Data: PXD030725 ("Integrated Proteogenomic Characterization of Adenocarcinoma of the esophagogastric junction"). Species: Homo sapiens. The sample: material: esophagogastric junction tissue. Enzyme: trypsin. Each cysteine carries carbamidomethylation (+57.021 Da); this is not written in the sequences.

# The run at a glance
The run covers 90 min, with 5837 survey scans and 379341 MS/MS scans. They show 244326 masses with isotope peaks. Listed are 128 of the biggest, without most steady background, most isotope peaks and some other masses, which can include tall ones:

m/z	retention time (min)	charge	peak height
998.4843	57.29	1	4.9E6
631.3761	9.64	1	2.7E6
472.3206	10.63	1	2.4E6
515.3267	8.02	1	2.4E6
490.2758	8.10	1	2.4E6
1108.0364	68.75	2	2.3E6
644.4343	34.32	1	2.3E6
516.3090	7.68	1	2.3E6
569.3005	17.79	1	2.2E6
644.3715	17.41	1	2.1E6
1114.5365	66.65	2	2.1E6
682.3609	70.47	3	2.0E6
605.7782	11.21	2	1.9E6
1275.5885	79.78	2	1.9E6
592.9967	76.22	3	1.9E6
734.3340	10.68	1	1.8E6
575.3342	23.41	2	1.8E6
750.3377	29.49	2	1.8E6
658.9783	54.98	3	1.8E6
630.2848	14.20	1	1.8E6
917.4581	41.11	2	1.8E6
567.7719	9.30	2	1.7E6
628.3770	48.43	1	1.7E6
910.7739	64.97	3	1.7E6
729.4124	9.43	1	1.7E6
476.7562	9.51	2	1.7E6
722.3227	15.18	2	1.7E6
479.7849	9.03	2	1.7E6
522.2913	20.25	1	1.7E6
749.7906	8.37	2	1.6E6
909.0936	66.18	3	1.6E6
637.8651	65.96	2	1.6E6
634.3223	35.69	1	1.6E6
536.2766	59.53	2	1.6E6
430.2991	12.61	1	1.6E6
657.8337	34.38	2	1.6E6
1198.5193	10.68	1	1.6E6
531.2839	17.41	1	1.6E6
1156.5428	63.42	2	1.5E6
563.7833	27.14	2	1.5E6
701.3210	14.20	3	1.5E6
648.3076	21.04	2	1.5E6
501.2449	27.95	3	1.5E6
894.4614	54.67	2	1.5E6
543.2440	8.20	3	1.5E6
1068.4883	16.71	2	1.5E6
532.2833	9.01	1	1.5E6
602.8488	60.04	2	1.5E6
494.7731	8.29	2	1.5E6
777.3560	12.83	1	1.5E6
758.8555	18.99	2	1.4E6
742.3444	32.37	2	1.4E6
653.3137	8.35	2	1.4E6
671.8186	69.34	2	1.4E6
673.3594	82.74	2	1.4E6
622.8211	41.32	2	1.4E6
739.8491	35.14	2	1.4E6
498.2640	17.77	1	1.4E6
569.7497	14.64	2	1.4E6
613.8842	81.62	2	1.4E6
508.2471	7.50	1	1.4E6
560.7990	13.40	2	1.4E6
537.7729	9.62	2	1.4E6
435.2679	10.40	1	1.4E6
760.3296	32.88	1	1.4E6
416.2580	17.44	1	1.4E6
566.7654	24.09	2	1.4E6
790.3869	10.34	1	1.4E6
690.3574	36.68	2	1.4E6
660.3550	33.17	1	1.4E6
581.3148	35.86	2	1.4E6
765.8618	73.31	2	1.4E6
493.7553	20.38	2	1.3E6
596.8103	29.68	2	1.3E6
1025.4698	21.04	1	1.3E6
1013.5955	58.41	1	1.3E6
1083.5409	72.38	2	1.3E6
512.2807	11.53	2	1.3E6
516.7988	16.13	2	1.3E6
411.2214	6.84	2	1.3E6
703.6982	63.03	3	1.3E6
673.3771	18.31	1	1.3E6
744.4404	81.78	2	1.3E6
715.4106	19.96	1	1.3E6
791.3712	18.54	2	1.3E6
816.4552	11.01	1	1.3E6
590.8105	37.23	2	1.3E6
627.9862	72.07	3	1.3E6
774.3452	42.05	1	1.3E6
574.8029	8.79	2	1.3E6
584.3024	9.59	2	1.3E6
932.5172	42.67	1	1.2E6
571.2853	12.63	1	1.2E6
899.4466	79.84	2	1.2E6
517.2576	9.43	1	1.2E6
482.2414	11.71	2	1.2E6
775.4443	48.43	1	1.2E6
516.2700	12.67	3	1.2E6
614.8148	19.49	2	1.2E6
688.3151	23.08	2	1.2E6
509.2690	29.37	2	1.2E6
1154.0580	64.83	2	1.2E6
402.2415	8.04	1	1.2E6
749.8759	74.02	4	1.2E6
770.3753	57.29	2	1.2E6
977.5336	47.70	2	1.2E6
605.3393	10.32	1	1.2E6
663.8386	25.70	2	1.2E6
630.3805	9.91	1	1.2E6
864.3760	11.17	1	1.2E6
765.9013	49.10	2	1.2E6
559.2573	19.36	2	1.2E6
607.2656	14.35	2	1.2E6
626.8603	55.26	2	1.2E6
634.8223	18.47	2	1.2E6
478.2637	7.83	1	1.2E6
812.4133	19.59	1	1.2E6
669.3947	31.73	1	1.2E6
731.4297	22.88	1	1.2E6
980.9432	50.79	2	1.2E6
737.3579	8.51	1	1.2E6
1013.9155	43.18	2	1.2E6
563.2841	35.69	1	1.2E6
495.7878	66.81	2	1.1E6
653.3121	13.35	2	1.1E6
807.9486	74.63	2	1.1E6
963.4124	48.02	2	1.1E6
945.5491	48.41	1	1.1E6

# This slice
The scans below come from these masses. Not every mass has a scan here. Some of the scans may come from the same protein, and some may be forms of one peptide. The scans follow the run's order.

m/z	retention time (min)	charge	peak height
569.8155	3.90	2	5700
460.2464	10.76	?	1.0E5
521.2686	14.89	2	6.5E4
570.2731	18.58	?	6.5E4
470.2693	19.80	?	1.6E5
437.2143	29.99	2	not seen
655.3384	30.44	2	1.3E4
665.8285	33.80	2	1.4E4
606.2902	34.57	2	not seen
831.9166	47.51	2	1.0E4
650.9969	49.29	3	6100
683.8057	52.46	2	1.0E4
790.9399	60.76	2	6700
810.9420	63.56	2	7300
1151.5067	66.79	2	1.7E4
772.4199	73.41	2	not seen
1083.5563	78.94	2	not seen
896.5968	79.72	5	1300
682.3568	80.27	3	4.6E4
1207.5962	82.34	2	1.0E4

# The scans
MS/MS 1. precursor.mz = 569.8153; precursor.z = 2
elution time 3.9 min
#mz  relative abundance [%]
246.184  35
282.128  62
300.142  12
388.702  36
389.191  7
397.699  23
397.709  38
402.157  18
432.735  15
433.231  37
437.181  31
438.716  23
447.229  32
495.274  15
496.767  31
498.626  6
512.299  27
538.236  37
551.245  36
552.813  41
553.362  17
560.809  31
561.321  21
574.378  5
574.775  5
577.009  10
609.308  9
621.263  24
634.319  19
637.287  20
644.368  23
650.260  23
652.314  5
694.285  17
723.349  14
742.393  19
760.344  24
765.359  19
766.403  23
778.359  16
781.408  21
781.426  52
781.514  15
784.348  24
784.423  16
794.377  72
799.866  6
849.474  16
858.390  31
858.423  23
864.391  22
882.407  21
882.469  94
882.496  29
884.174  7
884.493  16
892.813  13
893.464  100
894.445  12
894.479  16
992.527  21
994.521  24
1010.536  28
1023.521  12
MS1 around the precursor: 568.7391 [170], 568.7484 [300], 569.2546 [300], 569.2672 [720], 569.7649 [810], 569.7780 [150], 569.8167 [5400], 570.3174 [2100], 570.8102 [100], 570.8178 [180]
What each peak is: [(246.184, "y2"), (389.191, "b7-NH3++"), (397.699, "b7++"), (432.735, "y8-H2O++"), (433.231, "y8-NH3++"), (438.716, "b8-NH3++"), (447.229, "b8++"), (495.274, "b4"), (496.767, "b9++"), (560.809, "precursor-H2O++"), (609.308, "b5"), (644.368, "y6"), (723.349, "b6"), (781.426, "y7"), (794.377, "b7"), (882.469, "y8"), (893.464, "b8"), (992.527, "b9"), (1010.536, "y9")]
Top hit: KQTHNNAVVK
Probability: 99%
From: Hexokinase-1 (HK1, P19367)

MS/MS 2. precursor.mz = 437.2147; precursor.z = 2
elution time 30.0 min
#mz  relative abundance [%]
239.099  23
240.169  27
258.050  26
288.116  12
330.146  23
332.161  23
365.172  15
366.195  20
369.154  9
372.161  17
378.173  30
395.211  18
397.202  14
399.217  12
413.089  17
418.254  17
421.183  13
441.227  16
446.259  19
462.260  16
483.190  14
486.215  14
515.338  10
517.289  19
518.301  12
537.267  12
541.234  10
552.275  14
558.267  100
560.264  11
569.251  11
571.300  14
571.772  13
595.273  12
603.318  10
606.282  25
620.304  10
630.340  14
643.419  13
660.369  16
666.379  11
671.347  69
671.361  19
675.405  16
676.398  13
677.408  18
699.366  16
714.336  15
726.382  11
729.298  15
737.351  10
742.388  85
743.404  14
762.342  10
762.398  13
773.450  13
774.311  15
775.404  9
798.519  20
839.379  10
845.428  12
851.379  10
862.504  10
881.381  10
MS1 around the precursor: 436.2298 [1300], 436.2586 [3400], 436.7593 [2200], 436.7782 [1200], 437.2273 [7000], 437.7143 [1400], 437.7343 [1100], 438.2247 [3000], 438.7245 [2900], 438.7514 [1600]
What each peak is: [(378.173, "y3-NH3"), (395.211, "y3"), (541.234, "y4-NH3"), (558.267, "y4"), (671.347, "y5"), (742.388, "y6")]
Top hit: MAIYGYR
Probability: 95%
From: ATP-binding cassette sub-family C member 3 (ABCC3, O15438)

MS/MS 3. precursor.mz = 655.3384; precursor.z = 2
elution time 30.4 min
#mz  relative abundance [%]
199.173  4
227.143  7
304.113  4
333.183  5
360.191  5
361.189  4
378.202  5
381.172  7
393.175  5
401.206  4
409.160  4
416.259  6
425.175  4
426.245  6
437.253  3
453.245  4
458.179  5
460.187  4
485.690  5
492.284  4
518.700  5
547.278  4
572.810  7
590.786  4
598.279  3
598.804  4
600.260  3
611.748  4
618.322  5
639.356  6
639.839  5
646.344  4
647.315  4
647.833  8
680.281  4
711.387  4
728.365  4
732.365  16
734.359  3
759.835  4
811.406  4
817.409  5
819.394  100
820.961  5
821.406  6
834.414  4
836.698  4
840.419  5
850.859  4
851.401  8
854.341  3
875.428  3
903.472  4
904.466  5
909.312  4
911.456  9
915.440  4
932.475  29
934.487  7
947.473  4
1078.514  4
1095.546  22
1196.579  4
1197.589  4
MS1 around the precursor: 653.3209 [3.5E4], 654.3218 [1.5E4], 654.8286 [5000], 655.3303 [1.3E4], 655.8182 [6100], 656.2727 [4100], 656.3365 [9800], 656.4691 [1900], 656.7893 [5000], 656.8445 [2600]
What each peak is: [(360.191, "b3-H2O"), (378.202, "b3"), (416.259, "y3"), (598.804, "y10++"), (618.322, "y5"), (646.344, "precursor-H2O++"), (732.365, "y6"), (819.394, "y7"), (915.440, "y8-NH3"), (932.475, "y8"), (1078.514, "y9-NH3"), (1095.546, "y9"), (1196.579, "y10"), (1197.589, "y10 iso1")]
Top hit: ITYISNSDLQR
Probability: 99%
From: Toll-like receptor 2 (TLR2, O60603)

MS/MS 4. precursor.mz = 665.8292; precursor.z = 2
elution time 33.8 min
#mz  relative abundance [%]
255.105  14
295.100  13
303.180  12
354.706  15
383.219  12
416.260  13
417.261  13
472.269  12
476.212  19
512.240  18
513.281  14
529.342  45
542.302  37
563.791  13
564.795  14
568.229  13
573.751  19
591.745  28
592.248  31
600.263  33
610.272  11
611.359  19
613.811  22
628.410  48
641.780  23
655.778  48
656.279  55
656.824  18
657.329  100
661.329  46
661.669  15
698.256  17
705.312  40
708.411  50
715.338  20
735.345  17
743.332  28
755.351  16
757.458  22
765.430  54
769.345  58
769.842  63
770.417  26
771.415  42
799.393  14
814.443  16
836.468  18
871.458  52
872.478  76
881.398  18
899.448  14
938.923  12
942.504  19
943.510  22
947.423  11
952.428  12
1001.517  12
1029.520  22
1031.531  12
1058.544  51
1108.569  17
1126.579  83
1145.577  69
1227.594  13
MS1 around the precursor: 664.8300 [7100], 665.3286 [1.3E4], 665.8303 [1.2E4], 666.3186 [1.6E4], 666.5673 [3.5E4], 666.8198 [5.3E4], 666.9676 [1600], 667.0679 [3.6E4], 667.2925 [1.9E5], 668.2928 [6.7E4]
What each peak is: [(255.105, "b3-H2O"), (303.180, "y3"), (416.260, "y4"), (529.342, "y5"), (628.410, "y6"), (656.824, "precursor-H2O++"), (757.458, "y7"), (872.478, "y8"), (1001.517, "y9"), (1058.544, "y10"), (1145.577, "y11")]
Top hit: NASGEDEVLLGAR
Probability: 99%
From: ATP-binding cassette sub-family C member 3 (ABCC3, O15438)

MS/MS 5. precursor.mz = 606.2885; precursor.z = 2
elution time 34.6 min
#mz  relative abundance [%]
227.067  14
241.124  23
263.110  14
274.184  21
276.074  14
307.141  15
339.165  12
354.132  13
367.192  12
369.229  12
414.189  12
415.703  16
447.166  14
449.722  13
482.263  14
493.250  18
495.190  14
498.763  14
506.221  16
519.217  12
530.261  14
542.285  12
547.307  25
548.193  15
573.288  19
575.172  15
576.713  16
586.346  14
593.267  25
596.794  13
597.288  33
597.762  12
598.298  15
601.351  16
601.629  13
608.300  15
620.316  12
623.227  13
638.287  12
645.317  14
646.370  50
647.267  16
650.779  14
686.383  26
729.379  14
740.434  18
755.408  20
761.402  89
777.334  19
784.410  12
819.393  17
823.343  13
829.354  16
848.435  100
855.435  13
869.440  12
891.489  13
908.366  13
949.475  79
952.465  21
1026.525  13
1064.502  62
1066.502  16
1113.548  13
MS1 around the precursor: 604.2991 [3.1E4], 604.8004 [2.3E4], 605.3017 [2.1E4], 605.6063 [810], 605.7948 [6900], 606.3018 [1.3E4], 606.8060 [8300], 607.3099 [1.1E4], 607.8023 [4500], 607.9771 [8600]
What each peak is: [(547.307, "y5"), (548.193, "b5-H2O"), (597.288, "precursor-H2O++"), (646.370, "y6"), (647.267, "b6-H2O"), (761.402, "y7"), (823.343, "b8"), (848.435, "y8"), (949.475, "y9"), (1064.502, "y10")]
Top hit: FN(+0.98)TSDVSAIEK
Probability: 99%
From: Hexokinase-1 (HK1, P19367)

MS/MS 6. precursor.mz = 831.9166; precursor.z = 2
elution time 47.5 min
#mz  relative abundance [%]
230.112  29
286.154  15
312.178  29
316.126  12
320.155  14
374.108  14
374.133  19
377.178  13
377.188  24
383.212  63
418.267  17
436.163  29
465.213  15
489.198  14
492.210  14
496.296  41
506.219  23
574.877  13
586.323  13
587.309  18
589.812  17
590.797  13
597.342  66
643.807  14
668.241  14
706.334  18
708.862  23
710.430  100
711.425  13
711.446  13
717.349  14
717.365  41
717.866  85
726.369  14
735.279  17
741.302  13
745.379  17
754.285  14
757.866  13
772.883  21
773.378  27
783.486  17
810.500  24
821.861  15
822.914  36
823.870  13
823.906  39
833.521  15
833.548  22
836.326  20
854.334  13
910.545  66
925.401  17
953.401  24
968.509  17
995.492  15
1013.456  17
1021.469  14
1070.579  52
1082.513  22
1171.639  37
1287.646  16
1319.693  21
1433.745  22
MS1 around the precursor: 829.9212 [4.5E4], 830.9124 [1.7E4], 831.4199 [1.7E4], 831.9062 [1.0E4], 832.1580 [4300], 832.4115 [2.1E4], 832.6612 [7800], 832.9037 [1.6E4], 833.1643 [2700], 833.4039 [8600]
What each peak is: [(230.112, "b2"), (312.178, "y2"), (377.178, "b3"), (383.212, "y3"), (492.210, "b4"), (496.296, "y4"), (586.323, "y10++"), (597.342, "y5"), (708.862, "y12-NH3++"), (710.430, "y6"), (717.365, "y12++"), (735.279, "b6-H2O"), (772.883, "y13-NH3++"), (773.378, "y13-NH3++ iso1"), (822.914, "precursor-H2O++"), (836.326, "b7-H2O"), (854.334, "b7"), (910.545, "y8"), (953.401, "b8"), (1070.579, "y9"), (1171.639, "y10"), (1433.745, "y12")]
Top hit: TQFDTCTVLTIAHR
Probability: 99%
From: ATP-binding cassette sub-family C member 3 (ABCC3, O15438)

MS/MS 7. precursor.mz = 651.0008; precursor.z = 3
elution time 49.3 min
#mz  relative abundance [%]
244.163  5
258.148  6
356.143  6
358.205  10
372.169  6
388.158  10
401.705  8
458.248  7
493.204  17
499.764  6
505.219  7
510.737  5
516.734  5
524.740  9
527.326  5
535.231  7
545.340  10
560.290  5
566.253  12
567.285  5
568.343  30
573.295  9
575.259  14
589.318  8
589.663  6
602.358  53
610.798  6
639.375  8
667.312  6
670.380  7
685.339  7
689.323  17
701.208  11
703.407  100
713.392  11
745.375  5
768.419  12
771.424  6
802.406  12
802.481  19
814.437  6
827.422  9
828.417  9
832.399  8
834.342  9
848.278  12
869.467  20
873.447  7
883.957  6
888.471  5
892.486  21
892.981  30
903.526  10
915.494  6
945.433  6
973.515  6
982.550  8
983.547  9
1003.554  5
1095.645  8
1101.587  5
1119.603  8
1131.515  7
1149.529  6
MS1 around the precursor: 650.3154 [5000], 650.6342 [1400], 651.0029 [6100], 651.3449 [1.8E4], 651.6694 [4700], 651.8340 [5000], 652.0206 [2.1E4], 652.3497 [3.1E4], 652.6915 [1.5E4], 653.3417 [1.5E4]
What each peak is: [(372.169, "internal SHF"), (524.740, "b9++"), (527.326, "y5-H2O"), (535.231, "internal YSHF"), (545.340, "y5"), (566.253, "b10-H2O++"), (575.259, "b10++"), (602.358, "y6"), (667.312, "b6-H2O"), (685.339, "b6"), (703.407, "y7"), (802.481, "y8"), (827.422, "y15++"), (832.399, "b7"), (883.957, "y16++"), (903.526, "y9"), (1101.587, "y11-H2O"), (1119.603, "y11"), (1131.515, "b10-H2O"), (1149.529, "b10")]
Top hit: SPIYSHFSETVTGASVIR
Probability: 99%
From: ATP-binding cassette sub-family C member 3 (ABCC3, O15438)

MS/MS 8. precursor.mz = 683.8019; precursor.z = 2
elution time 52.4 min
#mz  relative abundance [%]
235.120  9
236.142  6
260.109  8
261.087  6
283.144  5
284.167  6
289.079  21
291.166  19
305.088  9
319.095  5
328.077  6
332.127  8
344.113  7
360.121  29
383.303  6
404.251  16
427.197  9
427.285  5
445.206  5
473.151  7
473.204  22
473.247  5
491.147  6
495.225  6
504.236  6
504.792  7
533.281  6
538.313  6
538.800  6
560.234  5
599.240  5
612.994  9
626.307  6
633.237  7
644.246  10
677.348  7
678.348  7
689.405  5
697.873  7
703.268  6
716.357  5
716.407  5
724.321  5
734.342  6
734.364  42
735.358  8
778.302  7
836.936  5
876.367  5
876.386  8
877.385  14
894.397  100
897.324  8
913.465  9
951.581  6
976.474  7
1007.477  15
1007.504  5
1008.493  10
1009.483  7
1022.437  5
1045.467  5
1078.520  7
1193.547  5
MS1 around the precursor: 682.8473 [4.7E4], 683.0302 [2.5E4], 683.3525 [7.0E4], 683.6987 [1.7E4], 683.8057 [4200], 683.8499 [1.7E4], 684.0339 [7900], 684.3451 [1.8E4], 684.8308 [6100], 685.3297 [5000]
What each peak is: [(261.087, "a2"), (291.166, "y3"), (332.127, "a3"), (360.121, "b3"), (404.251, "y4"), (473.204, "b4"), (633.237, "b5"), (677.348, "y7"), (716.357, "y8-H2O"), (734.364, "y8"), (876.386, "y9-H2O"), (894.397, "y9"), (1007.477, "y10"), (1078.520, "y11"), (1193.547, "y12")]
Top hit: (+42.01)-MDALCGSGELGSK
Probability: 99%
From: ATP-binding cassette sub-family C member 3 (ABCC3, O15438)

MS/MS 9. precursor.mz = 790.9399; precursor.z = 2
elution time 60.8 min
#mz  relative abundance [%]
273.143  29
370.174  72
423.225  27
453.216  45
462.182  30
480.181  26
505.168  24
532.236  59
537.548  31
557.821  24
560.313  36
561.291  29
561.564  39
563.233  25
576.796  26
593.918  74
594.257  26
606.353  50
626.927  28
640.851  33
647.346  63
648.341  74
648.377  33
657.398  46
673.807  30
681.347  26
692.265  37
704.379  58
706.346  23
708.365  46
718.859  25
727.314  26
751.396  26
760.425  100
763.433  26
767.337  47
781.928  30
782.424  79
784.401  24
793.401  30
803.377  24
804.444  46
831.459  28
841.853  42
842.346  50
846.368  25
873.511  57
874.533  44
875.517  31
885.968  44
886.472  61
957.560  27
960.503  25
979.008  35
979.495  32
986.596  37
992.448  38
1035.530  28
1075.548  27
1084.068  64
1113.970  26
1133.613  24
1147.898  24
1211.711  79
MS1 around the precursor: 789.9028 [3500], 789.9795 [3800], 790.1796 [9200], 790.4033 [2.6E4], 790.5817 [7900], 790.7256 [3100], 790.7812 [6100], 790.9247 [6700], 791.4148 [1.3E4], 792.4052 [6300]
What each peak is: no assignments
Top hit: unassigned

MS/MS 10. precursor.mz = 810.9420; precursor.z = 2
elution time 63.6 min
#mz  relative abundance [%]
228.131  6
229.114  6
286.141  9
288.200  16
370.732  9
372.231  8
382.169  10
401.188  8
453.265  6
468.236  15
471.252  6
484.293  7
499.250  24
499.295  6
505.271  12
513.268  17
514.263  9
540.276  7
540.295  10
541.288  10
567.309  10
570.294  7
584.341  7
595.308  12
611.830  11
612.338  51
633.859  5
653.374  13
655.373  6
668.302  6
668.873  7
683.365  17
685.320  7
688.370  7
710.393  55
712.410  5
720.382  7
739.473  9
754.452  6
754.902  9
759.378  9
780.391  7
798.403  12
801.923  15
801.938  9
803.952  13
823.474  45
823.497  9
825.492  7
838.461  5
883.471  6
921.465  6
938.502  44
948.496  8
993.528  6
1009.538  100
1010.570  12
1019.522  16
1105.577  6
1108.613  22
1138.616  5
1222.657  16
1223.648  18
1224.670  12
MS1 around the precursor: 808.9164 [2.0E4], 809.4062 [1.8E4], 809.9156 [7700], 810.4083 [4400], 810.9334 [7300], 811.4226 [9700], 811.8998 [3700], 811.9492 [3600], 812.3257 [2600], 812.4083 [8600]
What each peak is: [(229.114, "b2"), (286.141, "b3"), (288.200, "y2"), (505.271, "y9++"), (513.268, "b5"), (540.295, "y4"), (584.341, "a6"), (595.308, "b6-NH3"), (611.830, "y11++"), (612.338, "b6"), (653.374, "y5"), (655.373, "a7"), (683.365, "b7"), (688.370, "y13-NH3++"), (710.393, "y6"), (780.391, "b8-H2O"), (798.403, "b8"), (801.938, "precursor-H2O++"), (823.474, "y7"), (921.465, "y8-NH3"), (938.502, "y8"), (1009.538, "y9"), (1108.613, "y10"), (1222.657, "y11")]
Top hit: IDGLNVADIGLHDLR
Probability: 99%
From: ATP-binding cassette sub-family C member 3 (ABCC3, O15438)

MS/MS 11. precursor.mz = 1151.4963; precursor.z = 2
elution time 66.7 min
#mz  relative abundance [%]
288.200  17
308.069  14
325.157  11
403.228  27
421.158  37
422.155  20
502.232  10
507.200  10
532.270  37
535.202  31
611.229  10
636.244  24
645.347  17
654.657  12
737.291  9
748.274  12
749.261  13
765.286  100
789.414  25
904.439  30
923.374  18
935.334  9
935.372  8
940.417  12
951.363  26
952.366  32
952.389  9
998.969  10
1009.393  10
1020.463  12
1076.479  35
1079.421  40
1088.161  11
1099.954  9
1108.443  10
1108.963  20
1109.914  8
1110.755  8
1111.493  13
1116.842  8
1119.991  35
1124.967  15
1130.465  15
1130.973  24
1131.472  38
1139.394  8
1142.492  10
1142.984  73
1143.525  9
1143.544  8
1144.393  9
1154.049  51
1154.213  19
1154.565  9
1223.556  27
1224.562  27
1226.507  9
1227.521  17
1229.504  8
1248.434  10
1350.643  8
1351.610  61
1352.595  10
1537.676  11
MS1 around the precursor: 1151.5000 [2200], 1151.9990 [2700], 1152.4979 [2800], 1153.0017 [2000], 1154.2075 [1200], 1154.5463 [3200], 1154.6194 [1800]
What each peak is: [(288.200, "y2"), (308.069, "b2"), (403.228, "y3"), (421.158, "b3"), (507.200, "a4"), (532.270, "y4"), (535.202, "b4"), (636.244, "b5"), (645.347, "y5"), (737.291, "a6"), (748.274, "b6-NH3"), (765.286, "b6"), (789.414, "y7"), (904.439, "y8"), (923.374, "a7"), (951.363, "b7"), (1076.479, "y10"), (1079.421, "b9"), (1142.492, "precursor-H2O++"), (1142.984, "precursor-NH3++"), (1223.556, "y11"), (1224.562, "y11 iso1"), (1226.507, "b10"), (1351.610, "y13"), (1537.676, "y14")]
Top hit: M(+15.99)CINTEWGAFGDDGSLEDIR
Probability: 99%
From: Hexokinase-1 (HK1, P19367)

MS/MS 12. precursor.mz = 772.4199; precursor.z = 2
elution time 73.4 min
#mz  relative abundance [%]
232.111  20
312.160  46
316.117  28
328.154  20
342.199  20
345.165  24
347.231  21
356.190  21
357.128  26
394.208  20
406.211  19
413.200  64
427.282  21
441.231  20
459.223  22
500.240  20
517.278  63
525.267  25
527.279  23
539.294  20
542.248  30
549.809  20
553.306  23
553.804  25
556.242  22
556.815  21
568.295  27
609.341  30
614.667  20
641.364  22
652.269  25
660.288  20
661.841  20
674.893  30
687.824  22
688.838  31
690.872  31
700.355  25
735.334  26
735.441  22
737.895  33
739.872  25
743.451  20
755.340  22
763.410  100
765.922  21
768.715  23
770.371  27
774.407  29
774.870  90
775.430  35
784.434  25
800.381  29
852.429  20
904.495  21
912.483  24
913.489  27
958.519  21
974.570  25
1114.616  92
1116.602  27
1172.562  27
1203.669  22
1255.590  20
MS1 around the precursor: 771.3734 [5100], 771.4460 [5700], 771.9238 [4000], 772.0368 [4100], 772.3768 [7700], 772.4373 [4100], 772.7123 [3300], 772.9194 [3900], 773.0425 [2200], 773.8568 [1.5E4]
What each peak is: [(312.160, "b3-NH3"), (413.200, "b4-NH3"), (441.231, "internal TPIE"), (527.279, "b5"), (568.295, "internal PIEID"), (763.410, "precursor-H2O++"), (775.430, "y7"), (904.495, "y8"), (1114.616, "y10")]
Top hit: QSITPIEIDMIVGK
Probability: 60%
Alternatives: something else (40%)
From: Profilin-2 (PFN2, P35080), if the peptide is right

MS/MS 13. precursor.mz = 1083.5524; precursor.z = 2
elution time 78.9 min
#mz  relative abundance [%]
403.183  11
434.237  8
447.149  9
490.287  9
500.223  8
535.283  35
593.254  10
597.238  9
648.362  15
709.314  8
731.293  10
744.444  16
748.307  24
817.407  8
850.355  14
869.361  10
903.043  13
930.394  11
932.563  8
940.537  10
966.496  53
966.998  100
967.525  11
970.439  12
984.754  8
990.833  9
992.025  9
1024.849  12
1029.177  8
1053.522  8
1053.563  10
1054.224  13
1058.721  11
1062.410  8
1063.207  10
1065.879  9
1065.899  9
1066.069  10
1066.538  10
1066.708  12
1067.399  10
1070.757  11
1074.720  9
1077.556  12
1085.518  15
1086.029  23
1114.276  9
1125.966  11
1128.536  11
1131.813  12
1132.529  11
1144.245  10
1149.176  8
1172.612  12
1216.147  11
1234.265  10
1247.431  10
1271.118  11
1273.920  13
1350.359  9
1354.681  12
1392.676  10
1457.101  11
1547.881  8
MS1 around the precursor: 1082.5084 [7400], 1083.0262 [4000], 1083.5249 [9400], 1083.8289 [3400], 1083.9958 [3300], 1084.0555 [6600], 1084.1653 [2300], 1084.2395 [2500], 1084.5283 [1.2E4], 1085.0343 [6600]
What each peak is: [(434.237, "y3"), (535.283, "y4"), (648.362, "y5"), (731.293, "b6-NH3"), (748.307, "b6"), (966.496, "y17++"), (966.998, "y17++ iso1")]
Top hit: SFPCQQTSLDAGILITWTK
Probability: 75%
Alternatives: something else (25%)
From: Hexokinase-1 (HK1, P19367), if the peptide is right

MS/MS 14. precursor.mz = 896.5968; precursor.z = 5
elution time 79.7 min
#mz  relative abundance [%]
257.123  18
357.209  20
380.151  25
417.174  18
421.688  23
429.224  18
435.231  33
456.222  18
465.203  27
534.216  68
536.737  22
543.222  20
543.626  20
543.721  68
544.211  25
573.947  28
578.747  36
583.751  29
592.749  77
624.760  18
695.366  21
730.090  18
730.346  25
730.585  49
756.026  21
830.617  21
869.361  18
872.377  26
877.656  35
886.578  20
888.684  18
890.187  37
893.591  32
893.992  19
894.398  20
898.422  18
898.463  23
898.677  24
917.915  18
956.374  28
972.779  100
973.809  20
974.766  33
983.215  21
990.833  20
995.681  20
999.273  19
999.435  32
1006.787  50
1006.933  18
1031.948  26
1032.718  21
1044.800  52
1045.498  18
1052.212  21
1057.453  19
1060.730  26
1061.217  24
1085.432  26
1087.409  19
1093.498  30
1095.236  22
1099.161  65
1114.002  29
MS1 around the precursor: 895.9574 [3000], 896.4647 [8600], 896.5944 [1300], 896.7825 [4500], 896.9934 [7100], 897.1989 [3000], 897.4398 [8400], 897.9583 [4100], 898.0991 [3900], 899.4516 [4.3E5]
What each peak is: [(456.222, "b4"), (534.216, "b9-H2O++"), (543.222, "b9++"), (583.751, "b10-H2O++"), (592.749, "b10++"), (869.361, "b7"), (956.374, "b8"), (972.779, "y26+++"), (999.435, "y8"), (1044.800, "y28+++"), (1085.432, "b9"), (1099.161, "y29+++"), (1114.002, "y20++")]
Top hit: NQNVHM(+15.99)ESEVYDTPENIVHGSGSQLFDHVAECLGDFMEK
Probability: 60%
Alternatives: something else (40%)
From: Hexokinase-1 (HK1, P19367), if the peptide is right

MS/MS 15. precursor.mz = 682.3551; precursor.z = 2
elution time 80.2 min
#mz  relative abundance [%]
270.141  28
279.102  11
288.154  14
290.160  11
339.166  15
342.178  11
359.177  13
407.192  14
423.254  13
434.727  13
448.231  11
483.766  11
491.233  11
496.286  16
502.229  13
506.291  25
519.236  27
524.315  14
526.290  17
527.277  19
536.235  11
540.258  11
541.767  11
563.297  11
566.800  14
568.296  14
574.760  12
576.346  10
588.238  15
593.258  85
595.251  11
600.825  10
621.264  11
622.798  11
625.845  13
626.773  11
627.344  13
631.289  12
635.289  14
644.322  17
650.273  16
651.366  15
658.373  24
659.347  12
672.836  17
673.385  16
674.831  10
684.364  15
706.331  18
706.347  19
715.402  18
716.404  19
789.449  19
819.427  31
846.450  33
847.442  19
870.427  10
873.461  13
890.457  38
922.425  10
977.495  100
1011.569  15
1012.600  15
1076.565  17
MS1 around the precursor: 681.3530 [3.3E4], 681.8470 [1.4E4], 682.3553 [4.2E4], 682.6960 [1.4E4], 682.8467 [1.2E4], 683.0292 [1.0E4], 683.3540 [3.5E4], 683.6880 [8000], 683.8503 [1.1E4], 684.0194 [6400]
What each peak is: [(270.141, "b3-H2O"), (288.154, "b3"), (407.192, "y3"), (527.277, "b6-H2O"), (536.235, "y4"), (593.258, "y5"), (658.373, "b7"), (706.347, "y6"), (819.427, "y7"), (890.457, "y8"), (977.495, "y9"), (1076.565, "y10")]
Top hit: SSLVSALLGEMEK
Probability: 99%
From: ATP-binding cassette sub-family C member 3 (ABCC3, O15438)

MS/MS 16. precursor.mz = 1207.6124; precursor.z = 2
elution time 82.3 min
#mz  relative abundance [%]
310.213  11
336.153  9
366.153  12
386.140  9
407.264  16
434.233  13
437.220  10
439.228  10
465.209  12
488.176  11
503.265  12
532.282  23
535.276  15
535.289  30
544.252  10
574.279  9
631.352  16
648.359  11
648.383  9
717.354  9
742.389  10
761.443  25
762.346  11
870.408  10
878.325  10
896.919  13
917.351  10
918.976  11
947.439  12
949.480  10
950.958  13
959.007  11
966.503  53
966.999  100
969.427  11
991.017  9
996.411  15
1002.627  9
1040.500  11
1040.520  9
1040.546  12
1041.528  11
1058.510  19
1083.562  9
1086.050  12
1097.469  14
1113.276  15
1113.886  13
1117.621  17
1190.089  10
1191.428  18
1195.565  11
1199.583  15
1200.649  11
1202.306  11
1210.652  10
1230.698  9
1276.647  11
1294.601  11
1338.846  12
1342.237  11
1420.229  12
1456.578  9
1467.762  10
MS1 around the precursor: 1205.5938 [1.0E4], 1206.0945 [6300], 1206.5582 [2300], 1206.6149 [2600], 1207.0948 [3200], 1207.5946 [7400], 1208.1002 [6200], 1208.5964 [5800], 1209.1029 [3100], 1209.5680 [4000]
What each peak is: [(336.153, "b3"), (434.233, "y3"), (465.209, "b4-H2O"), (535.289, "y4"), (631.352, "y5-NH3"), (648.383, "y5"), (761.443, "y6"), (966.503, "y17++"), (966.999, "y17++ iso1"), (996.411, "b8"), (1083.562, "y19++"), (1097.469, "b9"), (1117.621, "y10"), (1230.698, "y11")]
Top hit: TFSFPCQQTSLDAGILITWTK
Probability: 99%
From: Hexokinase-1 (HK1, P19367)

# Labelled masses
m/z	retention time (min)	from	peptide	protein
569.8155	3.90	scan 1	KQTHNNAVVK	HK1
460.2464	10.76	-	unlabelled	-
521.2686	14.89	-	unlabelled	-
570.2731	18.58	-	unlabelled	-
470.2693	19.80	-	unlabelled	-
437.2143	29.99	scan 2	MAIYGYR	ABCC3
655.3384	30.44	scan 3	ITYISNSDLQR	TLR2
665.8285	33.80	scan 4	NASGEDEVLLGAR	ABCC3
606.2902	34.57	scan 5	FN(+0.98)TSDVSAIEK	HK1
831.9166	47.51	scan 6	TQFDTCTVLTIAHR	ABCC3
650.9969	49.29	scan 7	SPIYSHFSETVTGASVIR	ABCC3
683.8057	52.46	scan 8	(+42.01)-MDALCGSGELGSK	ABCC3
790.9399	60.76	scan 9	unlabelled	-
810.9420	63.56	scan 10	IDGLNVADIGLHDLR	ABCC3
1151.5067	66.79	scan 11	M(+15.99)CINTEWGAFGDDGSLEDIR	HK1
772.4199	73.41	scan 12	QSITPIEIDMIVGK (uncertain)	PFN2, if the peptide is right
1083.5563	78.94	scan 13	SFPCQQTSLDAGILITWTK (uncertain)	HK1, if the peptide is right
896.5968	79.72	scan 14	NQNVHM(+15.99)ESEVYDTPENIVHGSGSQLFDHVAECLGDFMEK (uncertain)	HK1, if the peptide is right
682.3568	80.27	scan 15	SSLVSALLGEMEK	ABCC3
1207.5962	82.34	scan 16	TFSFPCQQTSLDAGILITWTK	HK1

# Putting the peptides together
- Scans 1, 5, 11 and 16: 4 peptides of Hexokinase-1 (HK1, P19367). These scans cover residues 255-274, 334-344, 501-510 and 601-621 of its 917 residues. Scans 13 and 14 may belong here too.
- Scans 2, 4, 6, 7, 8, 10 and 15: 7 peptides of ATP-binding cassette sub-family C member 3 (ABCC3, O15438). These scans cover residues 1-13, 226-232, 279-291, 668-680, 1145-1162, 1349-1363 and 1470-1483 of its 1527 residues.